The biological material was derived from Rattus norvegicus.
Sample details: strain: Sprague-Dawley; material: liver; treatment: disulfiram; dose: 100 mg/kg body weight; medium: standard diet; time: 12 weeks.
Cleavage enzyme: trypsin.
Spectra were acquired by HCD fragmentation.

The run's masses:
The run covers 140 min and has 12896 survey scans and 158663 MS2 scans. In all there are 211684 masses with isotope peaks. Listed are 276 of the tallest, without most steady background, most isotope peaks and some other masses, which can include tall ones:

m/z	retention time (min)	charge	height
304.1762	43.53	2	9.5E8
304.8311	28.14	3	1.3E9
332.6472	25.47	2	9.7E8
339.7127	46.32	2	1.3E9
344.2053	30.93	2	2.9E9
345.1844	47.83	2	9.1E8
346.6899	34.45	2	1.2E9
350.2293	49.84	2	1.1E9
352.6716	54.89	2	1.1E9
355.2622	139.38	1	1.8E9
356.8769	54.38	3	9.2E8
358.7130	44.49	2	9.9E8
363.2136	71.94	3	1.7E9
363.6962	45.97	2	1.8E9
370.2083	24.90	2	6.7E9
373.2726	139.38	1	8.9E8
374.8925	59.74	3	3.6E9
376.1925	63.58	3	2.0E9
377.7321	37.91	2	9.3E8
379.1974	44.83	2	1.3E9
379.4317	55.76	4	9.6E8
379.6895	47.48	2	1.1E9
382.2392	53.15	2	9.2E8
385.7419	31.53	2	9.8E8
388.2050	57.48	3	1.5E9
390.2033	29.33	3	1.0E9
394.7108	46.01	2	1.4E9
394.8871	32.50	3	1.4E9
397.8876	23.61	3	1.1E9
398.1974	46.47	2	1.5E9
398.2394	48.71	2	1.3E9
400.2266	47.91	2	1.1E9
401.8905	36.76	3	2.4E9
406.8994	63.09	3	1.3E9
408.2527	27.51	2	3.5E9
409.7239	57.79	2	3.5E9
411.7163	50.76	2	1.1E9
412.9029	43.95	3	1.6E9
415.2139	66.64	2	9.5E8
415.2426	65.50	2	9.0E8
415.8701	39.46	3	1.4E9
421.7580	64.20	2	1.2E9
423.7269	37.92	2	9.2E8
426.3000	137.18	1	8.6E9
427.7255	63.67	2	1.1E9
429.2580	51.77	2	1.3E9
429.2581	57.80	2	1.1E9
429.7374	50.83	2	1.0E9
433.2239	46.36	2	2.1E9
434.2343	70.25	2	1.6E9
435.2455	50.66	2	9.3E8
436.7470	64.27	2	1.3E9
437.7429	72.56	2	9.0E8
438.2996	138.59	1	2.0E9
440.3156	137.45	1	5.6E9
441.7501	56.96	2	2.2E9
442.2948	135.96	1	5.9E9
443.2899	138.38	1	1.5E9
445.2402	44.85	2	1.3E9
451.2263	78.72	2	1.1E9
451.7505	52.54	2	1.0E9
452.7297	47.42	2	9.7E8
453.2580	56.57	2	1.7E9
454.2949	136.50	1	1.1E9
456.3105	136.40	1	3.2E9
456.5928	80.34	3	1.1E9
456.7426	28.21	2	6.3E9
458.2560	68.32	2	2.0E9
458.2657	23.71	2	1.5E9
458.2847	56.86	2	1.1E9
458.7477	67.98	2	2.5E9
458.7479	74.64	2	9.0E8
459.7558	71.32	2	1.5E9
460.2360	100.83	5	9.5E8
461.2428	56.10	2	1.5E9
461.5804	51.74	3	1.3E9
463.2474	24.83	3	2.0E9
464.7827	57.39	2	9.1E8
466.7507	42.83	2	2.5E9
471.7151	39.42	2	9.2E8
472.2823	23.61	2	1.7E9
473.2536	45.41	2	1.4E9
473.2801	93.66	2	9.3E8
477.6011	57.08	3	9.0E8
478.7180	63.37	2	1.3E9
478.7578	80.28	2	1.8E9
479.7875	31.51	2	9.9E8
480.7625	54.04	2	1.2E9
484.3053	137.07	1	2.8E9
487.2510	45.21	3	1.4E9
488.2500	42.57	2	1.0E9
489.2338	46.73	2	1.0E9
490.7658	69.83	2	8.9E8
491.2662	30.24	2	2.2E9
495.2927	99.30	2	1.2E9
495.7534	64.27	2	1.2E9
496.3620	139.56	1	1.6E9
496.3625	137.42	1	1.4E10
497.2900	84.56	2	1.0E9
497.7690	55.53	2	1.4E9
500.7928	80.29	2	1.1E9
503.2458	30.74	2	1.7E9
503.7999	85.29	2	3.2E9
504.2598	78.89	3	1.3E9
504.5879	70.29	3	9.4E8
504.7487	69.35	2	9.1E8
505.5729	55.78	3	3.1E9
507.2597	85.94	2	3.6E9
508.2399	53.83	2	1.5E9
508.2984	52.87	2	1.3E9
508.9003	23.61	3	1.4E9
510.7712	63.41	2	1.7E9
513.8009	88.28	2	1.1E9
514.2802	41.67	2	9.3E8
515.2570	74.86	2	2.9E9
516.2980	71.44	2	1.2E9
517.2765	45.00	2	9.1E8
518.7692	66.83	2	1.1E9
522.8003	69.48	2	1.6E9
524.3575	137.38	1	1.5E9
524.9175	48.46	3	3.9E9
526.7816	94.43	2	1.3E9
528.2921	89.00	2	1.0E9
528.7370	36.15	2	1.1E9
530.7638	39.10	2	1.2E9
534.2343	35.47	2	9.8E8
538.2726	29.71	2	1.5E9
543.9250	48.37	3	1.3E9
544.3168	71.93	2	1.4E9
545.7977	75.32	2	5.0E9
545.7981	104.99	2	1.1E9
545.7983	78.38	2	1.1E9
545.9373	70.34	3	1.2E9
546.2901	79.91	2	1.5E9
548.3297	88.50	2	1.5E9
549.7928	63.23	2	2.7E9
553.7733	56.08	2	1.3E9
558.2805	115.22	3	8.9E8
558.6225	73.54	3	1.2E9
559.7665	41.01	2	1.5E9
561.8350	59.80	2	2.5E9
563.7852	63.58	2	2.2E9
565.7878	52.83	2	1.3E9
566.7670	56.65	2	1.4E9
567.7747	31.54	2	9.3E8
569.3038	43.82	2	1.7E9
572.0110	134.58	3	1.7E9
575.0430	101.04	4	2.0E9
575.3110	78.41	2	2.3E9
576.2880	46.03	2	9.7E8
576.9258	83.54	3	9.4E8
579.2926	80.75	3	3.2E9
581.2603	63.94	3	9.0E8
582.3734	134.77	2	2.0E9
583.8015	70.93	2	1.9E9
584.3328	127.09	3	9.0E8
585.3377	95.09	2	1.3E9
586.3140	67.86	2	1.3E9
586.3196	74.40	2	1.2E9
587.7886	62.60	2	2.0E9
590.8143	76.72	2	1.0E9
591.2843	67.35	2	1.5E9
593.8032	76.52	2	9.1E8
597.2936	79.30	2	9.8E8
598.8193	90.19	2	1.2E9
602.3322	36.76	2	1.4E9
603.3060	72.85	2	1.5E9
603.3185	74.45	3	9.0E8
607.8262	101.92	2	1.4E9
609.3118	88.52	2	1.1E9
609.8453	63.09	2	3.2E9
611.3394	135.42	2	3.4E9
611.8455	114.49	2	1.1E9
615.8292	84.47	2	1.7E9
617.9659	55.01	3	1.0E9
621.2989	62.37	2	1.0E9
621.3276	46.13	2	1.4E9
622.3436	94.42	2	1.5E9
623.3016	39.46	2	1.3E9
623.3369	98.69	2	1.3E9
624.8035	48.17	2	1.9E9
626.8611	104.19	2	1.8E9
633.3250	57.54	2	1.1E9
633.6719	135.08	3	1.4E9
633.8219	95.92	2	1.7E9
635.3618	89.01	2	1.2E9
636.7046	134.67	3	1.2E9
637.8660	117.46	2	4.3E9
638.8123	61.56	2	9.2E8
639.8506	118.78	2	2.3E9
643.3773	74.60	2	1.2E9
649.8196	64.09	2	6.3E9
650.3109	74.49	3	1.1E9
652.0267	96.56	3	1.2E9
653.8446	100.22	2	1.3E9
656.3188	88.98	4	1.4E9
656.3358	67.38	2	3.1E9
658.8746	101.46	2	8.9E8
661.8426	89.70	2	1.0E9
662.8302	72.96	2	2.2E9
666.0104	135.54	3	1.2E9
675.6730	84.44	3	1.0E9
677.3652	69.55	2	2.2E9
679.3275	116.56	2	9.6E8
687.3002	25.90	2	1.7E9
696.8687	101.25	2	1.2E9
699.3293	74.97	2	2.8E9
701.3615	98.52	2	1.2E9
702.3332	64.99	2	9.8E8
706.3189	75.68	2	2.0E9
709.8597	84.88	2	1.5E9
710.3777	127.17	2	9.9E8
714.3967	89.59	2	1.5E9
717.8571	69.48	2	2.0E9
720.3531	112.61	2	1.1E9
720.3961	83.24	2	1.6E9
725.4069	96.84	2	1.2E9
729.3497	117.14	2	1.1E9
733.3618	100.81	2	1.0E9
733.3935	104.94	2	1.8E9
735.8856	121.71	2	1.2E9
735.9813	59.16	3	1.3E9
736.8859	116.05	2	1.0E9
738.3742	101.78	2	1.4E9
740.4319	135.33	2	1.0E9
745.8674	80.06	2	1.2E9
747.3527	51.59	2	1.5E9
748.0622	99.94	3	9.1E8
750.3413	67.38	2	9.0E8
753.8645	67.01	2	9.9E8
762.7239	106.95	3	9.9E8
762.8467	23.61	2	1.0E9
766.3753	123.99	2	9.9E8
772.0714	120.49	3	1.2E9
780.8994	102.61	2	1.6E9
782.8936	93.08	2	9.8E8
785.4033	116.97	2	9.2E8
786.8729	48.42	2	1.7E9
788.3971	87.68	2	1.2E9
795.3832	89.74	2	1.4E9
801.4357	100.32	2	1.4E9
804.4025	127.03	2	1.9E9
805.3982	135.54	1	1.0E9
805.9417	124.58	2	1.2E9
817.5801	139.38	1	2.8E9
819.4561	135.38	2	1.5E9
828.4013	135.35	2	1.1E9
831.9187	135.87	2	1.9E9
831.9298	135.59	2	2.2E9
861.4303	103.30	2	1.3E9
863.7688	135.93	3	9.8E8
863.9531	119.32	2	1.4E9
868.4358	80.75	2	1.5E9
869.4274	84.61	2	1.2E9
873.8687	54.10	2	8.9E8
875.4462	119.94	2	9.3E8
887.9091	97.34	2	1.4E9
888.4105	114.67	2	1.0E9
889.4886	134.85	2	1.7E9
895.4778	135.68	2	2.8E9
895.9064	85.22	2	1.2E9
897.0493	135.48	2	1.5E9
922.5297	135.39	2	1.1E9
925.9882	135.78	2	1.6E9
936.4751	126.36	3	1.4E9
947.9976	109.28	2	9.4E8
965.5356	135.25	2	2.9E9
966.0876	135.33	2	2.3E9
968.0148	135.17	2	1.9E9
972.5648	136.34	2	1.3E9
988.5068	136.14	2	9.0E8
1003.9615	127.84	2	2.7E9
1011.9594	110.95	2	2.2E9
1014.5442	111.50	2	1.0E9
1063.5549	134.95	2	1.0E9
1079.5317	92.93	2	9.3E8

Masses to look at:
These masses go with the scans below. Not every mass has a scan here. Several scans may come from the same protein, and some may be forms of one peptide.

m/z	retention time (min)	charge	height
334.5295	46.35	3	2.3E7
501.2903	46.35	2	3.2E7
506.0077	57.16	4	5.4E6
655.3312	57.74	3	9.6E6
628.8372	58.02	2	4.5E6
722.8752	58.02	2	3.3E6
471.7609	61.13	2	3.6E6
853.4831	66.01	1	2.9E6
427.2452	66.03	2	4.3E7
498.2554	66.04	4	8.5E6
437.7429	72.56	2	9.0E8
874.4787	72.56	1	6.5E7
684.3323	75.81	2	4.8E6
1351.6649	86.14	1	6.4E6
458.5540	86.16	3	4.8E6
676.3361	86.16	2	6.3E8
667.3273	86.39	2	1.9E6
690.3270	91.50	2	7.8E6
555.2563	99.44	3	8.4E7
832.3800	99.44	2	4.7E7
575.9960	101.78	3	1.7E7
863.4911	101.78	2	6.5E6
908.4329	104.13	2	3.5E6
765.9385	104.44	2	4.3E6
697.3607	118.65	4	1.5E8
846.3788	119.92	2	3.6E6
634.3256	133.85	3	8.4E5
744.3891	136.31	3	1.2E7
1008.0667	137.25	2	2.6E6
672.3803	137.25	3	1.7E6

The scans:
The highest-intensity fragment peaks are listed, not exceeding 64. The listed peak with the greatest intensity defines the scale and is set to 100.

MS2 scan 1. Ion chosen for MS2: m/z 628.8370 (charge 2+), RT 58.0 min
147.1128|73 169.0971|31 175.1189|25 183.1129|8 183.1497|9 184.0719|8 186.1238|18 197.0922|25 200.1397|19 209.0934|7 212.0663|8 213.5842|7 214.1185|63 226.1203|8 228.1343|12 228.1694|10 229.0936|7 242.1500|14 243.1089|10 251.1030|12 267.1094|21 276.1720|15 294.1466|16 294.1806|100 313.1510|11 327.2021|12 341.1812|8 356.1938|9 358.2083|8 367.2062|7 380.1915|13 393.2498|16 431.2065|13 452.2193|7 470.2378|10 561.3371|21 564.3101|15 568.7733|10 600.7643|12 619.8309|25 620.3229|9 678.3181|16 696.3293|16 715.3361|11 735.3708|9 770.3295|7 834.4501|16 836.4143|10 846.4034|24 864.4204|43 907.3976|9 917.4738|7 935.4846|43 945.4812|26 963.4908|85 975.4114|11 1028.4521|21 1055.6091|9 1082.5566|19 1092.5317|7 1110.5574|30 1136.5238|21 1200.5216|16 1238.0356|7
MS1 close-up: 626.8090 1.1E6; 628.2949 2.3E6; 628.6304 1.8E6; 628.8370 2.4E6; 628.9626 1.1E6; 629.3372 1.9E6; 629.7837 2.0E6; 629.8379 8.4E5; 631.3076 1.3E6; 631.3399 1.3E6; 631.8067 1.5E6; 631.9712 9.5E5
Labelled peaks: y1 +K at 147.1128 | y2 +F at 294.1806 | y3 +V at 393.2498 | y5 +PA at 561.3371 | y10^2+ at 564.3101 | b4 at 470.2378 | b6 +PE at 696.3293 | b8 +PA at 864.4204 | b9 +V at 963.4908 | b10 +F at 1110.5574 | y2-H2O at 276.1720 | b2-H2O at 209.0934 | b4-H2O at 452.2193 | b6-H2O at 678.3181 | b8-H2O at 846.4034 | b9-H2O at 945.4812 | a10 at 1082.5566 | precursor-H2O^2+ at 619.8309 | precursor-NH3^2+ at 620.3229 | PA internal at 169.0971
Interpretation: EPSRPEPAVFK
Est. probability: 99%
Not ruled out: none in contention
Protein: Thiosulfate sulfurtransferase (Tst, P24329)

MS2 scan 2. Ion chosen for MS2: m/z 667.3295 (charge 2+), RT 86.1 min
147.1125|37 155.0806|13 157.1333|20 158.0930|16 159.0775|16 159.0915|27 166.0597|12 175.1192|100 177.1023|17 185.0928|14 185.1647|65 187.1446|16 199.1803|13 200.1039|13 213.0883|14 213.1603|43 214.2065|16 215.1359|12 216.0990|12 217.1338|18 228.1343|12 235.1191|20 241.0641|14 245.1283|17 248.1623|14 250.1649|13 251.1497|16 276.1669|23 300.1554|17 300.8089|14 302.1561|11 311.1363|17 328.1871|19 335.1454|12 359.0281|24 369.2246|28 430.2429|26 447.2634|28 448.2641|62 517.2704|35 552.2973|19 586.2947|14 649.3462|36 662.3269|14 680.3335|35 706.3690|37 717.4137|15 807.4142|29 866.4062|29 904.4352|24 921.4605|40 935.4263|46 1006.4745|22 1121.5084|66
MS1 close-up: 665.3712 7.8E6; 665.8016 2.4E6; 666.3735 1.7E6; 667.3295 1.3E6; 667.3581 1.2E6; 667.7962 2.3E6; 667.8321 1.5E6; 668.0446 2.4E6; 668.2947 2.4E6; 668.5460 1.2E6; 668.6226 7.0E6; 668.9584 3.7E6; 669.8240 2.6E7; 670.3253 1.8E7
Labelled peaks: y1 +R at 175.1192 | y2 +T at 276.1669 | y4 +PG at 430.2429 | y5 +S at 517.2704 | y6 +Y at 680.3335 | y7 +W at 866.4062 | y8 +S[-18.0106] at 935.4263 | y9 +A at 1006.4745 | y10 +D at 1121.5084 | b2 +VL at 213.1603 | b3 +D at 328.1871 | b8 at 904.4352 | y1-NH3 at 158.0930 | y6-H2O at 662.3269 | a2 at 185.1647 | PG internal at 155.0806 | GT internal at 159.0775 | SP internal at 185.0928 | LDA internal at 300.1554 | Imm-W at 159.0915
Interpretation: VLDAS[-18.0106]WYSPGTR
Est. probability: 90%
Not ruled out: none in contention
Protein: Thiosulfate sulfurtransferase (Tst, P24329)

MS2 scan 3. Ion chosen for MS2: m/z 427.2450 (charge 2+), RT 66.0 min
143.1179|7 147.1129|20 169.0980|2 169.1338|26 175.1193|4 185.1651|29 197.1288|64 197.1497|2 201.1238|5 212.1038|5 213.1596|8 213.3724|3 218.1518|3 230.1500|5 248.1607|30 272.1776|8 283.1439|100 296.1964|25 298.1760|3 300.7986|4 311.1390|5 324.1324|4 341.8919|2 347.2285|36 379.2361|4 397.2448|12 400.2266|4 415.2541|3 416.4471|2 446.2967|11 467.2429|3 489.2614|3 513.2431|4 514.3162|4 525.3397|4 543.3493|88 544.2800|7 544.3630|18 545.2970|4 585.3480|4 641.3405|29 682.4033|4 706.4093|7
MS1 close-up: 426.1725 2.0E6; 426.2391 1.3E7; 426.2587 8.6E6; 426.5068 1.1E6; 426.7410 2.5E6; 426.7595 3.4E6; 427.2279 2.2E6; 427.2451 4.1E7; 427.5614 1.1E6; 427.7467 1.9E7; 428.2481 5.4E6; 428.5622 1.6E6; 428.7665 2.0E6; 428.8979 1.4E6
Labelled peaks: y1 +K at 147.1129 | y2 +T at 248.1607 | y3 +V at 347.2285 | y4 +V at 446.2967 | y5 +P at 543.3493 | y5^2+ at 272.1776 | y6 +Y at 706.4093 | b2 +FY at 311.1390 | y2-H2O at 230.1500 | y5-H2O at 525.3397 | a2 at 283.1439 | PV-CO internal at 169.1338 | PV internal at 197.1288 | VT internal at 201.1238 | PVV internal at 296.1964 | PVVT internal at 397.2448
Interpretation: FYPVVTK
Est. probability: 99%
Not ruled out: none in contention
Protein: Peroxisomal membrane protein 2 (Pxmp2, Q07066)

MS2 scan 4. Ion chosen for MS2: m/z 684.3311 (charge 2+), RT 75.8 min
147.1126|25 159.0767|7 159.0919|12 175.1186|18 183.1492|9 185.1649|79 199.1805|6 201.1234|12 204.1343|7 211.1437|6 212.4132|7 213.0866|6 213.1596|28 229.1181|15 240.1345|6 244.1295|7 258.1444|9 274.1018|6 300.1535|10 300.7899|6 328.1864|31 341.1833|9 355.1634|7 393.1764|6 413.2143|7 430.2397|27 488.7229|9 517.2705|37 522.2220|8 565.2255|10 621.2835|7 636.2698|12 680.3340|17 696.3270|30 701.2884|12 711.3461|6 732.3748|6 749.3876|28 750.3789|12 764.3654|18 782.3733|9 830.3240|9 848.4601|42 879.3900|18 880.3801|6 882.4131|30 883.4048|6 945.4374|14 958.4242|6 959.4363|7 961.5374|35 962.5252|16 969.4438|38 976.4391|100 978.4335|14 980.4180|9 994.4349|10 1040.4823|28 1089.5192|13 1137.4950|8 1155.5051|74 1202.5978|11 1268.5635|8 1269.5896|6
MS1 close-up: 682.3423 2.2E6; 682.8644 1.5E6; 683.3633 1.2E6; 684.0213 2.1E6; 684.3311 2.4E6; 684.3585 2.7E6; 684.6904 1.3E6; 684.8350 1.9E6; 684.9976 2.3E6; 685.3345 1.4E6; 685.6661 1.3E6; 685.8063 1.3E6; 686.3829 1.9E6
Relative to scan 2, the neutral mass is about 34.00 Da heavier. Shared peaks include that scan's b2, b3, y1, y4, y5 and y6. Moved by the same mass: that scan's y8 to 969.4438, y9 to 1040.4823, y10 to 1155.5051.
Labelled peaks: y1 +R at 175.1186 | y4 +PGT at 430.2397 | y5 +S at 517.2705 | y6 +Y at 680.3340 | y7 +W[+15.9949] at 882.4131 | y8 +S at 969.4438 | y9 +A at 1040.4823 | y10 +D at 1155.5051 | b2 +VL at 213.1596 | b3 +D at 328.1864 | y4-NH3 at 413.2143 | y10-H2O at 1137.4950 | a2 at 185.1649 | DAS internal at 274.1018 | LDA internal at 300.1535 | Imm-W at 159.0919
Interpretation: VLDASW[+15.9949]YSPGTR
Est. probability: 75%
Not ruled out: anything else [25%]
Protein: Thiosulfate sulfurtransferase (Tst, P24329), if the peptide is right

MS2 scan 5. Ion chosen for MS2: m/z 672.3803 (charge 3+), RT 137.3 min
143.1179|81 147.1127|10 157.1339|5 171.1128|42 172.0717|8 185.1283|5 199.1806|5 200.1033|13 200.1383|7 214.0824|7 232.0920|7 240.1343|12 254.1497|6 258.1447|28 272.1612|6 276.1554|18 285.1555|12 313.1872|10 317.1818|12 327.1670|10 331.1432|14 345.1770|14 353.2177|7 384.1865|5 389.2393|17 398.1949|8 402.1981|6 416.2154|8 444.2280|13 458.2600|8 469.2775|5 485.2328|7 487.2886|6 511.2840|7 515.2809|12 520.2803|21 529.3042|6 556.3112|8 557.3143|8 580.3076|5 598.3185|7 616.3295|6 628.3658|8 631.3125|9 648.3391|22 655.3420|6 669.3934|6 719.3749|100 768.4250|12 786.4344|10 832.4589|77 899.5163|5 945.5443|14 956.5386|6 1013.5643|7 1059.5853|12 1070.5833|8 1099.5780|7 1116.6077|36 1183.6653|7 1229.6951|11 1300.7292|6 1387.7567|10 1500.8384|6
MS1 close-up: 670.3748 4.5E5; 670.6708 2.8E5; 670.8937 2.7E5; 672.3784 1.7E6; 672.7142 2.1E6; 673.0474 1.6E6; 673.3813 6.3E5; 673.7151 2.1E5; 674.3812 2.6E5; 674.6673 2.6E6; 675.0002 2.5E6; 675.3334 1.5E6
Labelled peaks: y1 +K at 147.1127 | y2 +E at 276.1554 | y3 +I at 389.2393 | y4 +M at 520.2803 | y5 +Q at 648.3391 | y6 +A at 719.3749 | y7 +L at 832.4589 | y8 +L at 945.5443 | y9 +N at 1059.5853 | y10 +G at 1116.6077 | y11 +L at 1229.6951 | y12 +A at 1300.7292 | y13 +S at 1387.7567 | y14 +L at 1500.8384 | b2 +AV at 171.1128 | b3 +S at 258.1447 | b4 +S at 345.1770 | b5 +G at 402.1981 | b6 +I at 515.2809 | b7 +L at 628.3658 | b9 +SA at 786.4344 | b10 +L at 899.5163 | b11 +G at 956.5386 | b12 +N at 1070.5833 | b13 +L at 1183.6653 | y5-NH3 at 631.3125 | y10-NH3 at 1099.5780 | b3-H2O at 240.1343 | b4-H2O at 327.1670 | b5-H2O at 384.1865 | b9-H2O at 768.4250 | a2 at 143.1179 | a4 at 317.1818 | a6 at 487.2886 | AL-CO internal at 157.1339 | GN internal at 172.0717 | AL internal at 185.1283 | AQ internal at 200.1033 | SSG-H2O internal at 214.0824 | SSG internal at 232.0920 | LSA-H2O internal at 254.1497 | LSA internal at 272.1612 | LGN internal at 285.1555 | LAQ internal at 313.1872 | AQM internal at 331.1432 | LAQM internal at 444.2280
Interpretation: AVSSGILSALGNLLAQMIEK
Est. probability: 99%
Not ruled out: none in contention
Protein: Peroxisomal membrane protein 2 (Pxmp2, Q07066)

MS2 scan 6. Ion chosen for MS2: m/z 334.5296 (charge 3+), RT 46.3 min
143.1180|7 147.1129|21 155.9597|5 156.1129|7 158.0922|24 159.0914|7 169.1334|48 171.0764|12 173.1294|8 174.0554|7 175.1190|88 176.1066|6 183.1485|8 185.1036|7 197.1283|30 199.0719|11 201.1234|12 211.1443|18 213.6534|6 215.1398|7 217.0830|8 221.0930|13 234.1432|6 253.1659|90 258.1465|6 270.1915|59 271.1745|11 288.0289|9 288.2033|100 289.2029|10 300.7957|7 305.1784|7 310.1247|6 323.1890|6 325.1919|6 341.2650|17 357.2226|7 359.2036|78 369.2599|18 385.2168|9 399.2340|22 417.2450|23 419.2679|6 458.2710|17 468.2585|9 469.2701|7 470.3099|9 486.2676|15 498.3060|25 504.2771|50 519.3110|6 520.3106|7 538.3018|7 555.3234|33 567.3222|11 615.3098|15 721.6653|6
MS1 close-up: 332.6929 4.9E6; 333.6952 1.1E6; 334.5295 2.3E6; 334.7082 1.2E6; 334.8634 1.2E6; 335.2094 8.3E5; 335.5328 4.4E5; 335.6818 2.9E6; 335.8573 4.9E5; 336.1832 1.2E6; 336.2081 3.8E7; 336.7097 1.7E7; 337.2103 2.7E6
Labelled peaks: y1 +R at 175.1190 | y2 +L at 288.2033 | y3 +E at 417.2450 | y4 +S at 504.2771 | b2 +LR at 270.1915 | b3 +V at 369.2599 | b4 +E at 498.3060 | y1-NH3 at 158.0922 | y2-NH3 at 271.1745 | y3-H2O at 399.2340 | y4-H2O at 486.2676 | y5-H2O at 615.3098 | b2-NH3 at 253.1659 | b5-H2O at 567.3222 | a3 at 341.2650 | a4 at 470.3099 | ES-H2O internal at 199.0719 | ES internal at 217.0830 | RVE internal at 385.2168
Interpretation: LRVESELR
Est. probability: 99%
Not ruled out: none in contention
Protein: Peroxisomal membrane protein 2 (Pxmp2, Q07066)

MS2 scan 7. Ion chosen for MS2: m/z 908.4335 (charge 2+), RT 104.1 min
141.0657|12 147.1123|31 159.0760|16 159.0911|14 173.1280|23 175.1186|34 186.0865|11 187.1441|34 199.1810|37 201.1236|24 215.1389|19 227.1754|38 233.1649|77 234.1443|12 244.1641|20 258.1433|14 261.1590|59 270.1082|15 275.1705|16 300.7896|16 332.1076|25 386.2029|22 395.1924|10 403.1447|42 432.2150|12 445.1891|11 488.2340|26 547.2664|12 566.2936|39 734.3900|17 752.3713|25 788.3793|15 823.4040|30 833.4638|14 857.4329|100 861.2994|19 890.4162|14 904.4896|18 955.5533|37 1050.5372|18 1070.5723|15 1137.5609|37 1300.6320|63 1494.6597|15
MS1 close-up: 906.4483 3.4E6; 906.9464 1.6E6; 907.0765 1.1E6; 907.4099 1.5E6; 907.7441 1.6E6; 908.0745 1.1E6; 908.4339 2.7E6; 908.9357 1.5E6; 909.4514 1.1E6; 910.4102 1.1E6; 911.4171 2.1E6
Labelled peaks: y1 +K at 147.1123 | y2 +Q at 275.1705 | y4 +YQ at 566.2936 | y5 +W at 752.3713 | y6 +A at 823.4040 | y8 +NL at 1050.5372 | y9 +S at 1137.5609 | y10 +Y at 1300.6320 | b2 +AS at 159.0760 | b4 +ED at 403.1447 | y2-NH3 at 258.1433 | y3-NH3 at 386.2029 | b2-H2O at 141.0657 | b3-H2O at 270.1082 | SED internal at 332.1076 | SEDI internal at 445.1891 | Imm-W at 159.0911
Interpretation: ASEDIYSNLAWYQQK
Est. probability: 99%
Not ruled out: none in contention
Protein: Ig-like domain-containing protein (A0ABK0L6V6)

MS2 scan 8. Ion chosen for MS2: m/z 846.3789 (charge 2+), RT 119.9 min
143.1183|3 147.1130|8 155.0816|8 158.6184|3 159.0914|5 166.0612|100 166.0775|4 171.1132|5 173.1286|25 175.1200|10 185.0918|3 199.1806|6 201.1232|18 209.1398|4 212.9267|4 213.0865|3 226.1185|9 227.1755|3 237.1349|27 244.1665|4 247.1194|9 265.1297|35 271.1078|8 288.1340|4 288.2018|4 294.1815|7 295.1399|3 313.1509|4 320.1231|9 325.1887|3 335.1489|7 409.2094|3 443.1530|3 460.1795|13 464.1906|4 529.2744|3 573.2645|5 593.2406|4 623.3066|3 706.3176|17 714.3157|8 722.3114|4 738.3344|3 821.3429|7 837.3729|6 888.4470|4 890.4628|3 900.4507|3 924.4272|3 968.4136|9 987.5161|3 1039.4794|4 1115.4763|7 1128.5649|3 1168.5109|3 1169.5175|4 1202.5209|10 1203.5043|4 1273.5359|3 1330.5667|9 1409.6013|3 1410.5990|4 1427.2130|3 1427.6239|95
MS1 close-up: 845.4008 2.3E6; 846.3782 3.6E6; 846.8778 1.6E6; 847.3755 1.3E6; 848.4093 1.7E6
Labelled peaks: y1 +R at 175.1200 | y2 +C[+57.0215] at 335.1489 | y3 +E at 464.1906 | y4 +E at 593.2406 | y5 +I at 706.3176 | y6 +D at 821.3429 | y7 +F at 968.4136 | y8 +F at 1115.4763 | y9 +S at 1202.5209 | y10 +A at 1273.5359 | y11 +G at 1330.5667 | y12 +P at 1427.6239 | y12^2+ at 714.3157 | b1 +[+27.9949]-H at 166.0612 | b2 +V at 265.1297 | y12-H2O at 1409.6013 | y12-NH3 at 1410.5990 | b2-H2O at 247.1194 | a2 at 237.1349 | precursor-H2O^2+ at 837.3729 | PG internal at 155.0816 | PGA internal at 226.1185 | PGAS internal at 313.1509 | VPGA internal at 325.1887
Interpretation: [+27.9949]-HVPGASFFDIEEC[+57.0215]R
Est. probability: 90%
Not ruled out: none in contention
Protein: Thiosulfate sulfurtransferase (Tst, P24329)

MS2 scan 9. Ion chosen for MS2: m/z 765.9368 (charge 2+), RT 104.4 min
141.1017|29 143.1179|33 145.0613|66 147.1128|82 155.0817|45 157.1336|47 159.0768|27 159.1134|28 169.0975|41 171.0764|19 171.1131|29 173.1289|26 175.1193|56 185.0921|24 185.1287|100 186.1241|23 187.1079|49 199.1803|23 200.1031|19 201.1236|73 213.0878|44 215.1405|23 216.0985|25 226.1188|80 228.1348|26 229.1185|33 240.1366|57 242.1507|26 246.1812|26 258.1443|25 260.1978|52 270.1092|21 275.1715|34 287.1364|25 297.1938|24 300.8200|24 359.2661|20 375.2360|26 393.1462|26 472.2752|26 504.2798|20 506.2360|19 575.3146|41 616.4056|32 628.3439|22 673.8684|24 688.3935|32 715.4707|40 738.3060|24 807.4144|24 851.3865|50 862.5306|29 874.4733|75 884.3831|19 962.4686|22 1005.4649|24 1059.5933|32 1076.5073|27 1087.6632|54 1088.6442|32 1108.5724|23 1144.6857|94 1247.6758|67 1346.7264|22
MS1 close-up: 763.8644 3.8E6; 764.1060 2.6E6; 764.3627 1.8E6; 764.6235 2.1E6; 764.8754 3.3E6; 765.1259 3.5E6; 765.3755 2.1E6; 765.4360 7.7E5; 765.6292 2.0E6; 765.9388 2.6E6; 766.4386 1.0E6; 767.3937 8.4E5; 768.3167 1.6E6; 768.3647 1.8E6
Labelled peaks: y1 +R at 175.1193 | y3 +SI at 375.2360 | y4 +E at 504.2798 | y5 +A at 575.3146 | y6 +L at 688.3935 | y7 +W at 874.4733 | y8 +K[+57.0215] at 1059.5933 | y10 +ST at 1247.6758 | y11 +V at 1346.7264 | y11^2+ at 673.8684 | b2 +AL at 185.1287 | b5 +VST at 472.2752 | a2 at 157.1336
Interpretation: ALVSTK[+57.0215]WLAESIR
Est. probability: 90%
Not ruled out: none in contention
Protein: Thiosulfate sulfurtransferase (Tst, P24329)

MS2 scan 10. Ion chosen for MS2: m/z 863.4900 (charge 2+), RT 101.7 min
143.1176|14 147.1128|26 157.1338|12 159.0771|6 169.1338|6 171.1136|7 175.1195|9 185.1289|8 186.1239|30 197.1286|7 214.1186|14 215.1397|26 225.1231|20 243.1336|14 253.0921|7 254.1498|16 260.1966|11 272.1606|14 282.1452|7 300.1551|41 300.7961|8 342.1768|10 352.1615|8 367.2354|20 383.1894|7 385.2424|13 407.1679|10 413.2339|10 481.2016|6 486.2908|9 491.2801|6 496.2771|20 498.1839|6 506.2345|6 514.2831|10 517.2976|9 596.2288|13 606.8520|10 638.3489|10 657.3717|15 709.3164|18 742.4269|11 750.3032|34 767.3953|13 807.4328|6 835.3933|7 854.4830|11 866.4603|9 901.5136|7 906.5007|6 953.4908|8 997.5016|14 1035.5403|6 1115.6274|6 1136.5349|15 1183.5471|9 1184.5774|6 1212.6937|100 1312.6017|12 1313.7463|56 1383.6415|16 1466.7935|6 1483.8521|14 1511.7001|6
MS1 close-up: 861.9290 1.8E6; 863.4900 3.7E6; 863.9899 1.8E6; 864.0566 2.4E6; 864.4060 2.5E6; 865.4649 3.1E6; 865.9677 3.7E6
Labelled peaks: y1 +K at 147.1128 | y2 +L at 260.1966 | y4 +EQ at 517.2976 | y7 +IRD at 901.5136 | y9 +TI at 1115.6274 | y10 +P at 1212.6937 | y10^2+ at 606.8520 | y11 +T at 1313.7463 | y11^2+ at 657.3717 | y13 +GI at 1483.8521 | y13^2+ at 742.4269 | b2 +EL at 243.1336 | b3 +G at 300.1551 | b4 +I at 413.2339 | b5 +T at 514.2831 | b13 at 1466.7935 | b2-H2O at 225.1231 | b3-H2O at 282.1452 | b5-H2O at 496.2771 | a2 at 215.1397 | a3 at 272.1606 | a4 at 385.2424 | a5 at 486.2908 | precursor-H2O^2+ at 854.4830 | LG-CO internal at 143.1176 | LG internal at 171.1136
Interpretation: ELGITPTIIRDEQLK
Est. probability: 99%
Not ruled out: none in contention
Protein: Aminopeptidase-like 1 (Npepl1, A0A8I5Y6D5)

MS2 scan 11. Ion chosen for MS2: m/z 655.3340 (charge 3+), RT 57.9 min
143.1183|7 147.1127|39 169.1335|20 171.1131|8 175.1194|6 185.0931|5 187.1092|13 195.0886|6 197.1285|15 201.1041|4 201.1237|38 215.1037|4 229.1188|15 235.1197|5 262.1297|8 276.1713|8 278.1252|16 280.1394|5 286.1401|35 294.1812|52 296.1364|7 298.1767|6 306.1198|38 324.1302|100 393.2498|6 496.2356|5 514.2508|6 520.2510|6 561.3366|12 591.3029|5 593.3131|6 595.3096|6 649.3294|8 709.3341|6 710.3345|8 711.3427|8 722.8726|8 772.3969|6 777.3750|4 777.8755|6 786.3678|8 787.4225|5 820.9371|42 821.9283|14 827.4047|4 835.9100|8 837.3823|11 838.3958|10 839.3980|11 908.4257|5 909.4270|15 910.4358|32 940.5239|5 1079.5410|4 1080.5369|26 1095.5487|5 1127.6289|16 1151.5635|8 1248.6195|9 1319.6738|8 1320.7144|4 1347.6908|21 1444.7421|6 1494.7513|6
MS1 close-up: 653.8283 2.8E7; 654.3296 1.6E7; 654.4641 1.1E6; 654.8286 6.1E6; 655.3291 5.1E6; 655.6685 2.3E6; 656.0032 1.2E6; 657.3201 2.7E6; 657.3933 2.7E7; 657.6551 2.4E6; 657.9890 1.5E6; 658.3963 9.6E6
Compared with scan 1, the neutral mass is about 707.32 Da heavier. Recurring here: that scan's y1, y2, y3 and y5.
Labelled peaks: y1 +K at 147.1127 | y2 +F at 294.1812 | y3 +V at 393.2498 | y3^2+ at 197.1285 | y5 +PA at 561.3366 | y10 at 1127.6289 | y13 +TSE at 1444.7421 | y13^2+ at 722.8726 | y15^2+ +PV at 820.9371 | y16^3+ +H at 593.3131 | b3 +EGH at 324.1302 | b5 +PV at 520.2510 | b8 +TSE at 837.3823 | b15^2+ at 786.3678 | b16^2+ +V at 835.9100 | y2-H2O at 276.1713 | b3-H2O at 306.1198 | b15-H2O^2+ at 777.3750 | b16-NH3^2+ at 827.4047 | a3 at 296.1364 | precursor-H2O^3+ at 649.3294 | AV-CO internal at 143.1183 | AV internal at 171.1131 | PS internal at 185.0931 | GH internal at 195.0886 | VT internal at 201.1237 | HP internal at 235.1197 | PVT internal at 298.1767 | PVTSE internal at 514.2508 | b15-H2O^2+ iso1 at 777.8755
Interpretation: EGHPVTSEPSRPEPAVFK
Est. probability: 99%
Not ruled out: none in contention
Protein: Thiosulfate sulfurtransferase (Tst, P24329)

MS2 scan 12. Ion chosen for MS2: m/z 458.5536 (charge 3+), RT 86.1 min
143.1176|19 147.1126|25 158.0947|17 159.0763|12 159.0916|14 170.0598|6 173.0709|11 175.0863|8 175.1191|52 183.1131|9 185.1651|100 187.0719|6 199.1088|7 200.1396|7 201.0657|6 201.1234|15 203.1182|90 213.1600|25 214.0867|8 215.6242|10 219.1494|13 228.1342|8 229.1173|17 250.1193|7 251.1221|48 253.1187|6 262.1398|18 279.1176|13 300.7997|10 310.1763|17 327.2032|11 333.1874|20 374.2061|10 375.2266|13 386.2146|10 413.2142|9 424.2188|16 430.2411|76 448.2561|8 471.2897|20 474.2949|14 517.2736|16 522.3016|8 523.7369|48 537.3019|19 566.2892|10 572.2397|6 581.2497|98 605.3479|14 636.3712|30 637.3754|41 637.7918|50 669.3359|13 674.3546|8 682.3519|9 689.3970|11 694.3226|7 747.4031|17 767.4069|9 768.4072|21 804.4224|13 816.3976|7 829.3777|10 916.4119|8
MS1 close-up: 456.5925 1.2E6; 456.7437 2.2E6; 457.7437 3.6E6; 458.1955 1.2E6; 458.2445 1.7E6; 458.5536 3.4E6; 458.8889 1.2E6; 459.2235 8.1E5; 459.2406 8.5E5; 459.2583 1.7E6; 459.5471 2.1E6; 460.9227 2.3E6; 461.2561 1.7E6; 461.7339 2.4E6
Compared with scan 2, this peptide measures about 39.99 Da heavier. Shared peaks include that scan's b2, y1, y4 and y5.
Labelled peaks: y1 +R at 175.1191 | y3 +GT at 333.1874 | y4 +P at 430.2411 | y4^2+ at 215.6242 | y5 +S at 517.2736 | y10^2+ at 581.2497 | y11^2+ +L at 637.7918 | b2 +VL at 213.1600 | b6 at 694.3226 | y1-NH3 at 158.0947 | y4-NH3 at 413.2142 | y10-H2O^2+ at 572.2397 | a2 at 185.1651 | Imm-W at 159.0916
Interpretation: VLDASWYSPGTR plus a sodium ion in place of a proton (+21.982 Da), site not determined
Est. probability: 90%
Not ruled out: none in contention
Protein: Thiosulfate sulfurtransferase (Tst, P24329)

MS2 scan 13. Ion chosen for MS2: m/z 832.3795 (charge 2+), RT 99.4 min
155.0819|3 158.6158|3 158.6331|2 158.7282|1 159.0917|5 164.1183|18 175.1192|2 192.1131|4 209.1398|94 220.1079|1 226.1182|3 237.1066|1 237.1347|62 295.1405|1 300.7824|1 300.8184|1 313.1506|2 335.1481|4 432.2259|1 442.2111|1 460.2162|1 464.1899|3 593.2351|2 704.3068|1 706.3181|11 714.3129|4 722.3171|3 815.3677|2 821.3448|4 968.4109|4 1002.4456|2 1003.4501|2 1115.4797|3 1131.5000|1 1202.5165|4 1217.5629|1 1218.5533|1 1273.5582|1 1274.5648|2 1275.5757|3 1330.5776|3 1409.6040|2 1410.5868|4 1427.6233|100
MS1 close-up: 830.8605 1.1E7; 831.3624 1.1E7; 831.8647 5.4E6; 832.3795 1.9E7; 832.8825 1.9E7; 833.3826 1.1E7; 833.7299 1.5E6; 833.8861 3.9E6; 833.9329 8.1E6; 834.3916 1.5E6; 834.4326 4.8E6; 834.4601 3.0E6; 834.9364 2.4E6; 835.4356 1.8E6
Relative to scan 8, the neutral mass is about 28.00 Da lighter. The peaks in common include that scan's y6, y7, y8, y9, y10, y11, y12 and y12^2+. Moved by the same mass: scan 8's b2 to 237.1347.
Labelled peaks: y1 +R at 175.1192 | y2 +C[+57.0215] at 335.1481 | y3 +E at 464.1899 | y4 +E at 593.2351 | y5 +I at 706.3181 | y6 +D at 821.3448 | y7 +F at 968.4109 | y8 +F at 1115.4797 | y9 +S at 1202.5165 | y10 +A at 1273.5582 | y11 +G at 1330.5776 | y12 +P at 1427.6233 | y12^2+ at 714.3129 | b2 +HV at 237.1347 | y12-H2O at 1409.6040 | y12-NH3 at 1410.5868 | a2 at 209.1398 | PG internal at 155.0819 | PGA internal at 226.1182 | PGAS internal at 313.1506 | PGASF internal at 460.2162
Interpretation: HVPGASFFDIEEC[+57.0215]R
Est. probability: 99%
Not ruled out: none in contention
Protein: Thiosulfate sulfurtransferase (Tst, P24329)

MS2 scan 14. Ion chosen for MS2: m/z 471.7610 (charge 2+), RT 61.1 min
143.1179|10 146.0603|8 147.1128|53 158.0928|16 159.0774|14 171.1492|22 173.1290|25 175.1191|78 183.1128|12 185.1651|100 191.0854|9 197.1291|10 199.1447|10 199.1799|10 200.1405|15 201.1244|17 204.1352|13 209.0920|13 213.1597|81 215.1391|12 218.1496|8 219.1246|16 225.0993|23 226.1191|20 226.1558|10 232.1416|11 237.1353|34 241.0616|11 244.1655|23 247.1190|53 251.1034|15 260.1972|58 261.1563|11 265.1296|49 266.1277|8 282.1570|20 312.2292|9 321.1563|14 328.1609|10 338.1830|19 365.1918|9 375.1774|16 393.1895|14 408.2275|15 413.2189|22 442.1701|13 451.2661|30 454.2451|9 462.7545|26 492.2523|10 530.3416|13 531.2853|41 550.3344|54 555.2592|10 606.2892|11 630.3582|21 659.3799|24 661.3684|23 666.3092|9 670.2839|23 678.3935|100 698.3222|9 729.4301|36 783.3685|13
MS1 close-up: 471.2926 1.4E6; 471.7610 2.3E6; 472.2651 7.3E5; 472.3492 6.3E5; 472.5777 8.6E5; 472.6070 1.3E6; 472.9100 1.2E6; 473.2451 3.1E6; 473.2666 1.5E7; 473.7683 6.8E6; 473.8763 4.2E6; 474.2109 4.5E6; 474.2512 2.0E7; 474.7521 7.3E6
Labelled peaks: y1 +R at 175.1191 | y2 +Y at 338.1830 | y3 +L at 451.2661 | y4 +V at 550.3344 | y5 +Q at 678.3935 | y6^2+ +H at 408.2275 | b2 +[+27.9949]-VH at 265.1296 | b3 +Q at 393.1895 | b4 +V at 492.2523 | y1-NH3 at 158.0928 | y2-NH3 at 321.1563 | y5-NH3 at 661.3684 | b2-H2O at 247.1190 | b3-H2O at 375.1774 | a2 at 237.1353 | a3 at 365.1918 | precursor-H2O^2+ at 462.7545
Interpretation: [+27.9949]-VHQVLYR
Est. probability: 90%
Not ruled out: none in contention
Protein: Thiosulfate sulfurtransferase (Tst, P24329)

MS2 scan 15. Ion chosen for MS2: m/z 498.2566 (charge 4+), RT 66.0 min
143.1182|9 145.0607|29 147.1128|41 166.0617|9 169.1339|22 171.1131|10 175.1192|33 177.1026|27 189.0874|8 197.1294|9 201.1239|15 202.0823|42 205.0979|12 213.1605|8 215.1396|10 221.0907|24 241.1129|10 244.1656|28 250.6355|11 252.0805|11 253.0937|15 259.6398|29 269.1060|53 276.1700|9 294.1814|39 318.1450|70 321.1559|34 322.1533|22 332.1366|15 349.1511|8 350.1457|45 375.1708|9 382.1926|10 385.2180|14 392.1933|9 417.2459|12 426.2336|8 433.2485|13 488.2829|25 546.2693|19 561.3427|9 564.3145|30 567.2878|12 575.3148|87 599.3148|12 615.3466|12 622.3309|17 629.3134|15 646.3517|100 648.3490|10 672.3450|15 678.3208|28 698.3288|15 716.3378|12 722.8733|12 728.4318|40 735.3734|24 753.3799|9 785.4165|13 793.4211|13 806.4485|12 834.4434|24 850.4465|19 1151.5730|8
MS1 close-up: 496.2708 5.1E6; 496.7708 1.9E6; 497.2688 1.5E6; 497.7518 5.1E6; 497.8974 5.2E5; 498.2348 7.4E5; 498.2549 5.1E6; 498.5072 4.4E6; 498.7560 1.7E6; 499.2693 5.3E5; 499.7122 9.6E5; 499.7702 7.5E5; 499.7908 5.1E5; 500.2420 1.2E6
Labelled peaks: y1 +K at 147.1128 | y2 +F at 294.1814 | y3^2+ +V at 197.1294 | y5 +PA at 561.3427 | y10^2+ at 564.3145 | y12^2+ +SE at 672.3450 | y13^2+ +T at 722.8733 | b3 +[+26.0157]-EGH at 350.1457 | b5 +PV at 546.2693 | y2-H2O at 276.1700 | y7-H2O^2+ at 385.2180 | b3-H2O at 332.1366 | b6-H2O at 629.3134 | b7-H2O at 716.3378 | a3 at 322.1533 | PSRPE internal at 567.2878
Interpretation: [+26.0157]-EGHPVTSEPSRPEPAVFK
Est. probability: 35%
Not ruled out: anything else [65%]
Protein: Thiosulfate sulfurtransferase (Tst, P24329), if the peptide is right

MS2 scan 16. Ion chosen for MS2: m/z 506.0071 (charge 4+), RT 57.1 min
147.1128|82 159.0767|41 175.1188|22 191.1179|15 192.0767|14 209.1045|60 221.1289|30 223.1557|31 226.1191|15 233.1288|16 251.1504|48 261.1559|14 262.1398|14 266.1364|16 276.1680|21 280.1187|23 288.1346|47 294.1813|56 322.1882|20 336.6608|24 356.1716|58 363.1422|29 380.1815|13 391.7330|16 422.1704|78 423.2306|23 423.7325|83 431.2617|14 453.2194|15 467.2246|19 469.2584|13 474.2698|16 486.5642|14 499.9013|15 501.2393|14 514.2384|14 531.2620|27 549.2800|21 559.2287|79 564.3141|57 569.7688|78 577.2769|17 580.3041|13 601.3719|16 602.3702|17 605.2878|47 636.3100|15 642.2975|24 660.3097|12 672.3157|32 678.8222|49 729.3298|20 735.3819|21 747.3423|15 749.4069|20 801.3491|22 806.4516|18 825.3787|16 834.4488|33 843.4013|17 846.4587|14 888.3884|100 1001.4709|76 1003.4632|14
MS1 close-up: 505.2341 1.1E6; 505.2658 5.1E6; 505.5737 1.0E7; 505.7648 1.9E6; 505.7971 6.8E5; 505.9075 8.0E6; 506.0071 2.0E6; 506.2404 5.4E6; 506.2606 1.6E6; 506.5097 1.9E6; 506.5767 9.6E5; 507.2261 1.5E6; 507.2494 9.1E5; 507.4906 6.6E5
Labelled peaks: y1 +K at 147.1128 | y2 +F at 294.1813 | y10^2+ at 564.3141 | b5 at 577.2769 | y2-H2O at 276.1680 | b3-H2O at 363.1422 | b6-H2O at 660.3097 | b7-H2O at 747.3423 | a2 at 159.0767 | a5 at 549.2800
Interpretation: EGH[+57.0215]PVTSEPSRPEPAVFK
Est. probability: 30%
Not ruled out: [+57.0215]-EGHPVTSEPSRPEPAVFK [5%]; anything else [65%]
Protein: Thiosulfate sulfurtransferase (Tst, P24329), if the peptide is right

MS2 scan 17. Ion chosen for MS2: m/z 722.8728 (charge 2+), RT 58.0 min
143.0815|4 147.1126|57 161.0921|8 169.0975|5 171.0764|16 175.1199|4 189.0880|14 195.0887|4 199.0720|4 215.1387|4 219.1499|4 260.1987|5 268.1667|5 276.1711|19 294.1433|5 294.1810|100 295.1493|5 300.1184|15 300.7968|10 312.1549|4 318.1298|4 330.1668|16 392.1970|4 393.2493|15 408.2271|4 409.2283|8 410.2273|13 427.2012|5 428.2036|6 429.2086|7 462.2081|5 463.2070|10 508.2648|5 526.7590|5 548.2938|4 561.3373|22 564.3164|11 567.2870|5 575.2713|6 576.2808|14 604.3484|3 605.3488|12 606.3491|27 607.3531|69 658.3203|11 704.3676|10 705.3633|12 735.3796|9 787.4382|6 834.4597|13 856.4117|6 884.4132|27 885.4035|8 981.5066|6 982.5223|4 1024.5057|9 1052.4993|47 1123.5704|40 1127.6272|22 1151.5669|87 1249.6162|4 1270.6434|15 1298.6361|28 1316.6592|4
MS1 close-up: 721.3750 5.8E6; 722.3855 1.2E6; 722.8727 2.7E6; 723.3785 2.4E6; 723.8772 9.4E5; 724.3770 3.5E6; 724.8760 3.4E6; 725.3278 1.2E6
Relative to scan 1, the neutral mass is about 188.07 Da heavier. The two peak together, so the shorter may have broken off the longer in the ion source. Shared peaks include that scan's y1, y2, y3, y5 and y10^2+. Shifted by that mass: that scan's b4 to 658.3203 (b6 here), b6 to 884.4132 (b8 here), b8 to 1052.4993 (b10 here), b9 to 1151.5669 (b11 here), b10 to 1298.6361 (b12 here).
Labelled peaks: y1 +K at 147.1126 | y2 +F at 294.1810 | y3 +V at 393.2493 | y5 +PA at 561.3373 | y7 +PE at 787.4382 | y10 +PSR at 1127.6272 | y10^2+ at 564.3164 | b2 +TS at 189.0880 | b3 +E at 318.1298 | b6 +PSR at 658.3203 | b8 +PE at 884.4132 | b10 +PA at 1052.4993 | b10^2+ at 526.7590 | b11 +V at 1151.5669 | b11^2+ at 576.2808 | b12 +F at 1298.6361 | y2-H2O at 276.1711 | b2-H2O at 171.0764 | b3-H2O at 300.1184 | b11-H2O^2+ at 567.2870 | a2 at 161.0921 | a8 at 856.4117 | a10 at 1024.5057 | a11 at 1123.5704 | a12 at 1270.6434 | PA internal at 169.0975 | PAV internal at 268.1667
Interpretation: TSEPSRPEPAVFK
Est. probability: 99%
Not ruled out: none in contention
Protein: Thiosulfate sulfurtransferase (Tst, P24329)

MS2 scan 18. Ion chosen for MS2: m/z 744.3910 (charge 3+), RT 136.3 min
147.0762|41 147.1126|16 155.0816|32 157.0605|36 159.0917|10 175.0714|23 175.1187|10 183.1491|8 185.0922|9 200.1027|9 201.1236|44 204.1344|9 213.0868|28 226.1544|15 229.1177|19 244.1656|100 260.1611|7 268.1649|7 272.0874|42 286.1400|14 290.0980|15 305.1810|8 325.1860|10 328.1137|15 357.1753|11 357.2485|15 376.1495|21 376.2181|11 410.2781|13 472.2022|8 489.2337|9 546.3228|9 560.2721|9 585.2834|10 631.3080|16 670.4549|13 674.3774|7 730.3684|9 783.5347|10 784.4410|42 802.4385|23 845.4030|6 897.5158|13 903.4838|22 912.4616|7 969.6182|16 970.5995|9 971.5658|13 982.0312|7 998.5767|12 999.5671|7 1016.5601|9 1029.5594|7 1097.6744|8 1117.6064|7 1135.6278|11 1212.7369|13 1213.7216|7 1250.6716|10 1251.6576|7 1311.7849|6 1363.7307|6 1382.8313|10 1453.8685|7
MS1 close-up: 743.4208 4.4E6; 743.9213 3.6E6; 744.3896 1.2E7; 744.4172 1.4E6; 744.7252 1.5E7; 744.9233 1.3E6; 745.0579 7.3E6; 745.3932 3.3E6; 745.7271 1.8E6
Labelled peaks: y1 +K at 147.1126 | y2 +G at 204.1344 | y3 +T at 305.1810 | y4 +A at 376.2181 | y6 +GI at 546.3228 | y7 +Q at 674.3774 | y9 +GA at 802.4385 | y10 +T at 903.4838 | y11 +L at 1016.5601 | y12 +T at 1117.6064 | b2 +DL at 229.1177 | b3 +G at 286.1400 | b4 +A at 357.1753 | b5 +D at 472.2022 | b6 +I at 585.2834 | b9 +IVD at 912.4616 | y9-H2O at 784.4410 | a2 at 201.1236
Interpretation: DLGADIIVDMATLTGAQGIATGK
Est. probability: 99%
Not ruled out: none in contention
Protein: Aminopeptidase-like 1 (Npepl1, A0A8I5Y6D5)

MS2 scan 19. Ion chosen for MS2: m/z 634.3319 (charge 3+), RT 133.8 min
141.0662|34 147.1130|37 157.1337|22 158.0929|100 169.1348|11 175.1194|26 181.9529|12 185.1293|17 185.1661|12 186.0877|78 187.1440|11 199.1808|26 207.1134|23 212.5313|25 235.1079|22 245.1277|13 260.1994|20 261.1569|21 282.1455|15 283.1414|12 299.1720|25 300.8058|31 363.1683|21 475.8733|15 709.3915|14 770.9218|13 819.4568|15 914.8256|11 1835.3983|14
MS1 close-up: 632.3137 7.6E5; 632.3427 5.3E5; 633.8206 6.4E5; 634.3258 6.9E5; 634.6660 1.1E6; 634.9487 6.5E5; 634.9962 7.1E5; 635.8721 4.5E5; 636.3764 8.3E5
Labelled peaks: nothing assigned
Interpretation: none found

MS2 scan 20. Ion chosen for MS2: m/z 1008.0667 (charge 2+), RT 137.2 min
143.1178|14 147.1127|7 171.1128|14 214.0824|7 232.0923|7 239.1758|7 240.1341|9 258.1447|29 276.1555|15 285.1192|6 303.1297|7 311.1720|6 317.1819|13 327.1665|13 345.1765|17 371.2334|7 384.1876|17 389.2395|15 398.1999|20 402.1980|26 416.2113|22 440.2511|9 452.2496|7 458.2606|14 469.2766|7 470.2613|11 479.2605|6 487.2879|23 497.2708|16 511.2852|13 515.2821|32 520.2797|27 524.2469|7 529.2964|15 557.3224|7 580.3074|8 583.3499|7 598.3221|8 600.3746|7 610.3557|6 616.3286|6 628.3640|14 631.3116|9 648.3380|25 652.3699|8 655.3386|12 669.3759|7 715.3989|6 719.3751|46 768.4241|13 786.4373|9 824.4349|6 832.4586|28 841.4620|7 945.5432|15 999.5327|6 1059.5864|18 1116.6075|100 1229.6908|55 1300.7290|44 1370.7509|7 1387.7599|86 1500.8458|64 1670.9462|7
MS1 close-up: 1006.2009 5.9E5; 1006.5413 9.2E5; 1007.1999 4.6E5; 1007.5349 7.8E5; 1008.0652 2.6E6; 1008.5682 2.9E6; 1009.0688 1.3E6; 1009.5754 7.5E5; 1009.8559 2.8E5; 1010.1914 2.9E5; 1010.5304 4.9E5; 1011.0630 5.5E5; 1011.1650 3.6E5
Same neutral mass as scan 5, at another charge and at about the same time. Recurring here: scan 5's y7, y8, y9, y10, y11, y12, y13 and y14.
Labelled peaks: y1 +K at 147.1127 | y2 +E at 276.1555 | y3 +I at 389.2395 | y4 +M at 520.2797 | y5 +Q at 648.3380 | y6 +A at 719.3751 | y7 +L at 832.4586 | y8 +L at 945.5432 | y9 +N at 1059.5864 | y10 +G at 1116.6075 | y11 +L at 1229.6908 | y12 +A at 1300.7290 | y13 +S at 1387.7599 | y14 +L at 1500.8458 | y16 +GI at 1670.9462 | b2 +AV at 171.1128 | b3 +S at 258.1447 | b4 +S at 345.1765 | b5 +G at 402.1980 | b6 +I at 515.2821 | b7 +L at 628.3640 | b8 +S at 715.3989 | b9 +A at 786.4373 | y5-NH3 at 631.3116 | b3-H2O at 240.1341 | b4-H2O at 327.1665 | b5-H2O at 384.1876 | b6-H2O at 497.2708 | b7-H2O at 610.3557 | b9-H2O at 768.4241 | a2 at 143.1178 | a4 at 317.1819 | a6 at 487.2879 | a7 at 600.3746 | SSG-H2O internal at 214.0824 | SSG internal at 232.0923
Interpretation: AVSSGILSALGNLLAQMIEK
Est. probability: 99%
Not ruled out: none in contention
Protein: Peroxisomal membrane protein 2 (Pxmp2, Q07066)

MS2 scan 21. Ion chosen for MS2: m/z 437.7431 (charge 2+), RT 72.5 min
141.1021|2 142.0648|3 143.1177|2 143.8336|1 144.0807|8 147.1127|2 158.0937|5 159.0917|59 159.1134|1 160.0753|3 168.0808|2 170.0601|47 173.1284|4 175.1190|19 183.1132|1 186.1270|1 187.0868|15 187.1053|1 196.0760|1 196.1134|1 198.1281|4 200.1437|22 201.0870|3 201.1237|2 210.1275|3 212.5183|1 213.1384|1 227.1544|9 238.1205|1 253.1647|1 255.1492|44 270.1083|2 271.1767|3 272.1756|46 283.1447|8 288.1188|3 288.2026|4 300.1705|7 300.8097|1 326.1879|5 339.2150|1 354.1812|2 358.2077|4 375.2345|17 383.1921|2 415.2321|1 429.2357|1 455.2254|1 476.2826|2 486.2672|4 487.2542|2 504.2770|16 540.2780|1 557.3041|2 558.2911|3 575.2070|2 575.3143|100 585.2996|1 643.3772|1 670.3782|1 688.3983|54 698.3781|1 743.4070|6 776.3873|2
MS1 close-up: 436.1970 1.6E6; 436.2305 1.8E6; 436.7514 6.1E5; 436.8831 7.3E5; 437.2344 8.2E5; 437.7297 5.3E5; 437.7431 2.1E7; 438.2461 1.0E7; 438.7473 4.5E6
Relative to scan 9, the neutral mass is about 656.39 Da lighter. Recurring here: that scan's y1, y3, y4, y5 and y6.
Labelled peaks: y1 +R at 175.1190 | y2 +I at 288.2026 | y3 +S at 375.2345 | y4 +E at 504.2770 | y5 +A at 575.3143 | y6 +L at 688.3983 | b2 +WL at 300.1705 | y1-NH3 at 158.0937 | y2-NH3 at 271.1767 | y3-NH3 at 358.2077 | y4-H2O at 486.2672 | y4-NH3 at 487.2542 | y5-H2O at 557.3041 | y5-NH3 at 558.2911 | a2 at 272.1756 | SI-CO internal at 173.1284 | SI-H2O internal at 183.1132 | AE internal at 201.0870 | SI internal at 201.1237 | AES-H2O internal at 270.1083 | AES internal at 288.1188 | Imm-W at 159.0917
Interpretation: WLAESIR
Est. probability: 99%
Not ruled out: none in contention
Protein: Thiosulfate sulfurtransferase (Tst, P24329)

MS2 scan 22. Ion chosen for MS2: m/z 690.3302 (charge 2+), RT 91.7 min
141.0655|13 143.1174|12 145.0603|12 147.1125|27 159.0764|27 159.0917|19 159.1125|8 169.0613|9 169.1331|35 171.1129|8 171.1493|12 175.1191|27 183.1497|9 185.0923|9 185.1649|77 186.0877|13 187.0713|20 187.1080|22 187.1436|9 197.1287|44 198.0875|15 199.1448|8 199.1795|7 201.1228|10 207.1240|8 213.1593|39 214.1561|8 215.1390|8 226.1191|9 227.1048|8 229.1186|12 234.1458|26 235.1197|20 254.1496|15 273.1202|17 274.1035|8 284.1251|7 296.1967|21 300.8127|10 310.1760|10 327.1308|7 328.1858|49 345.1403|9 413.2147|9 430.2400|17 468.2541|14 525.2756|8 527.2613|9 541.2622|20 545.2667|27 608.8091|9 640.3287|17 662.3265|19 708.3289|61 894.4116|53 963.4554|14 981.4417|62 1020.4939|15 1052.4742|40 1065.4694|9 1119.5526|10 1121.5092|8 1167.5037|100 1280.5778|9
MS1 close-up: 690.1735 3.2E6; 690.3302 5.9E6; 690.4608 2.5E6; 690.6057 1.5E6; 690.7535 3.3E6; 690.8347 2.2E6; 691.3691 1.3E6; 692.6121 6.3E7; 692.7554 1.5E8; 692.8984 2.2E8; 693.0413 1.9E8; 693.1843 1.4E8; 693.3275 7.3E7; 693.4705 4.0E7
Compared with scan 12, this peptide measures about 6.01 Da heavier. The peaks in common include that scan's b2, y1 and y4.
Labelled peaks: y1 +R at 175.1191 | y4 +PGT at 430.2400 | y5 +S[+27.9949] at 545.2667 | y6 +Y at 708.3289 | y7 +W at 894.4116 | y8 +S at 981.4417 | y9 +A at 1052.4742 | y10 +D at 1167.5037 | y11 +L at 1280.5778 | b2 +VL at 213.1593 | b3 +D at 328.1858 | y4-NH3 at 413.2147 | y5-H2O at 527.2613 | b3-H2O at 310.1760 | a2 at 185.1649 | AS-H2O internal at 141.0655 | AS internal at 159.0764 | DA internal at 187.0713 | LD-CO internal at 201.1228 | LD internal at 229.1186 | DAS internal at 274.1035 | Imm-W at 159.0917
Interpretation: VLDASWYS[+27.9949]PGTR
Est. probability: 90%
Not ruled out: none in contention
Protein: Thiosulfate sulfurtransferase (Tst, P24329)

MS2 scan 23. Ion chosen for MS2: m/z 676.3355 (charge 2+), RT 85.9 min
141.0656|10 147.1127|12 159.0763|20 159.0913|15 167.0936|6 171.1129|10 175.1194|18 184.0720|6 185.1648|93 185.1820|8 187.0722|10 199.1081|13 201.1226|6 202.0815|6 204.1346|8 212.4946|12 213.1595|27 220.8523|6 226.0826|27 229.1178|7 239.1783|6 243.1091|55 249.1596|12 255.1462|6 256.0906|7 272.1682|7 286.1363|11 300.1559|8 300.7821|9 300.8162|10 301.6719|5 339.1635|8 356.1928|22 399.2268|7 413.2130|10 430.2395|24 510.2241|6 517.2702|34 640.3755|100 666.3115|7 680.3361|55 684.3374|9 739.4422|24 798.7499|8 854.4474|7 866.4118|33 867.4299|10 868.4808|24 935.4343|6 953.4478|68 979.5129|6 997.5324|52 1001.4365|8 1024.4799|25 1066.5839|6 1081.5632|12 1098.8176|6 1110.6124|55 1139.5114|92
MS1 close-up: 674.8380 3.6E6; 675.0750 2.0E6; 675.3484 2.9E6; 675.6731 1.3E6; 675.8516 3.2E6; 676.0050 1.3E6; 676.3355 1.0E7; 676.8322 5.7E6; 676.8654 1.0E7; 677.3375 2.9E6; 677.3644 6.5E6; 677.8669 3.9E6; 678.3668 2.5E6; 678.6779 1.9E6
Relative to scan 2, this peptide measures about 18.01 Da heavier. The peaks in common include that scan's b2, y1, y4, y5, y6 and y7. Moved by the same mass: that scan's y8 to 953.4478, y9 to 1024.4799, y10 to 1139.5114.
Labelled peaks: y1 +R at 175.1194 | y4 +PGT at 430.2395 | y5 +S at 517.2702 | y6 +Y at 680.3361 | y7 +W at 866.4118 | y8 +S at 953.4478 | y9 +A at 1024.4799 | y10 +D at 1139.5114 | b2 +VL at 213.1595 | b4 +DA at 399.2268 | y4-NH3 at 413.2130 | y8-H2O at 935.4343 | a2 at 185.1648 | AS-H2O internal at 141.0656 | AS internal at 159.0763 | DA internal at 187.0722 | LD-CO internal at 201.1226 | LD internal at 229.1178 | LDA internal at 300.1559 | Imm-W at 159.0913
Interpretation: VLDASWYSPGTR
Est. probability: 99%
Not ruled out: none in contention
Protein: Thiosulfate sulfurtransferase (Tst, P24329)
Another precursor seems to contribute: NQLEEVPSALPR, 2+, precursor 676.86. Ions: b2 at 243.1091 | b3 at 356.1928 | y6 at 640.3755 | y7 at 739.4422 | y9 at 997.5324 | y10 at 1110.6124

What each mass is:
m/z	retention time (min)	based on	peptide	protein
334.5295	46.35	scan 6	LRVESELR	Pxmp2
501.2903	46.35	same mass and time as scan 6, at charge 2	LRVESELR	Pxmp2
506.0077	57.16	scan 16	EGH[+57.0215]PVTSEPSRPEPAVFK (only a guess)	Tst, if the peptide is right
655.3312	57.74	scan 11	EGHPVTSEPSRPEPAVFK	Tst
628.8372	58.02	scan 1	EPSRPEPAVFK	Tst
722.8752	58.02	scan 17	TSEPSRPEPAVFK	Tst
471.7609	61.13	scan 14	[+27.9949]-VHQVLYR	Tst
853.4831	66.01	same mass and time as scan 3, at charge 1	FYPVVTK	Pxmp2
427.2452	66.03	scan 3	FYPVVTK	Pxmp2
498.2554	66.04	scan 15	[+26.0157]-EGHPVTSEPSRPEPAVFK (only a guess)	Tst, if the peptide is right
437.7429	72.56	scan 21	WLAESIR	Tst
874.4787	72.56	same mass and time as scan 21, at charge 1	WLAESIR	Tst
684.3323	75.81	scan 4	VLDASW[+15.9949]YSPGTR (uncertain)	Tst, if the peptide is right
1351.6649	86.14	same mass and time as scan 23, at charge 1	VLDASWYSPGTR	Tst
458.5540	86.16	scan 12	VLDASWYSPGTR + a sodium ion in place of a proton (+21.982 Da) (site open)	Tst
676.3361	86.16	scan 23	VLDASWYSPGTR	Tst
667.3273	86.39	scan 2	VLDAS[-18.0106]WYSPGTR	Tst
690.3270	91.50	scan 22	VLDASWYS[+27.9949]PGTR	Tst
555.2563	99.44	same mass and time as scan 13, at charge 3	HVPGASFFDIEEC[+57.0215]R	Tst
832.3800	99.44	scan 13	HVPGASFFDIEEC[+57.0215]R	Tst
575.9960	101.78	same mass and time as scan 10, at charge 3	ELGITPTIIRDEQLK	Npepl1
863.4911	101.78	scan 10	ELGITPTIIRDEQLK	Npepl1
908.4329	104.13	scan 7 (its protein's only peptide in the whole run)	ASEDIYSNLAWYQQK	Ig-like domain-containing protein (A0ABK0L6V6) (rests on one peptide)
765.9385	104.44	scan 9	ALVSTK[+57.0215]WLAESIR	Tst
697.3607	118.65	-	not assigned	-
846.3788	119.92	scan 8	[+27.9949]-HVPGASFFDIEEC[+57.0215]R	Tst
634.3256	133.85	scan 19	not assigned	-
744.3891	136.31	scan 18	DLGADIIVDMATLTGAQGIATGK	Npepl1
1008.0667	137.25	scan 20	AVSSGILSALGNLLAQMIEK	Pxmp2
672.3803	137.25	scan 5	AVSSGILSALGNLLAQMIEK	Pxmp2

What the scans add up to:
- Scans 1, 2, 8, 9, 11, 12, 13, 14, 17, 21, 22 and 23: 8 peptides of Thiosulfate sulfurtransferase (Tst, P24329). These scans cover residues 2-21, 31-42, 52-65 and 137-154 of its 297 residues. Scans 4, 15 and 16 may belong here too.
- Scans 3, 5, 6 and 20: 3 peptides of Peroxisomal membrane protein 2 (Pxmp2, Q07066). These scans cover residues 8-15 and 31-57 of its 194 residues.
- Scans 10 and 18: 2 peptides of Aminopeptidase-like 1 (Npepl1, A0A8I5Y6D5). These scans cover residues 207-221 and 401-423 of its 566 residues.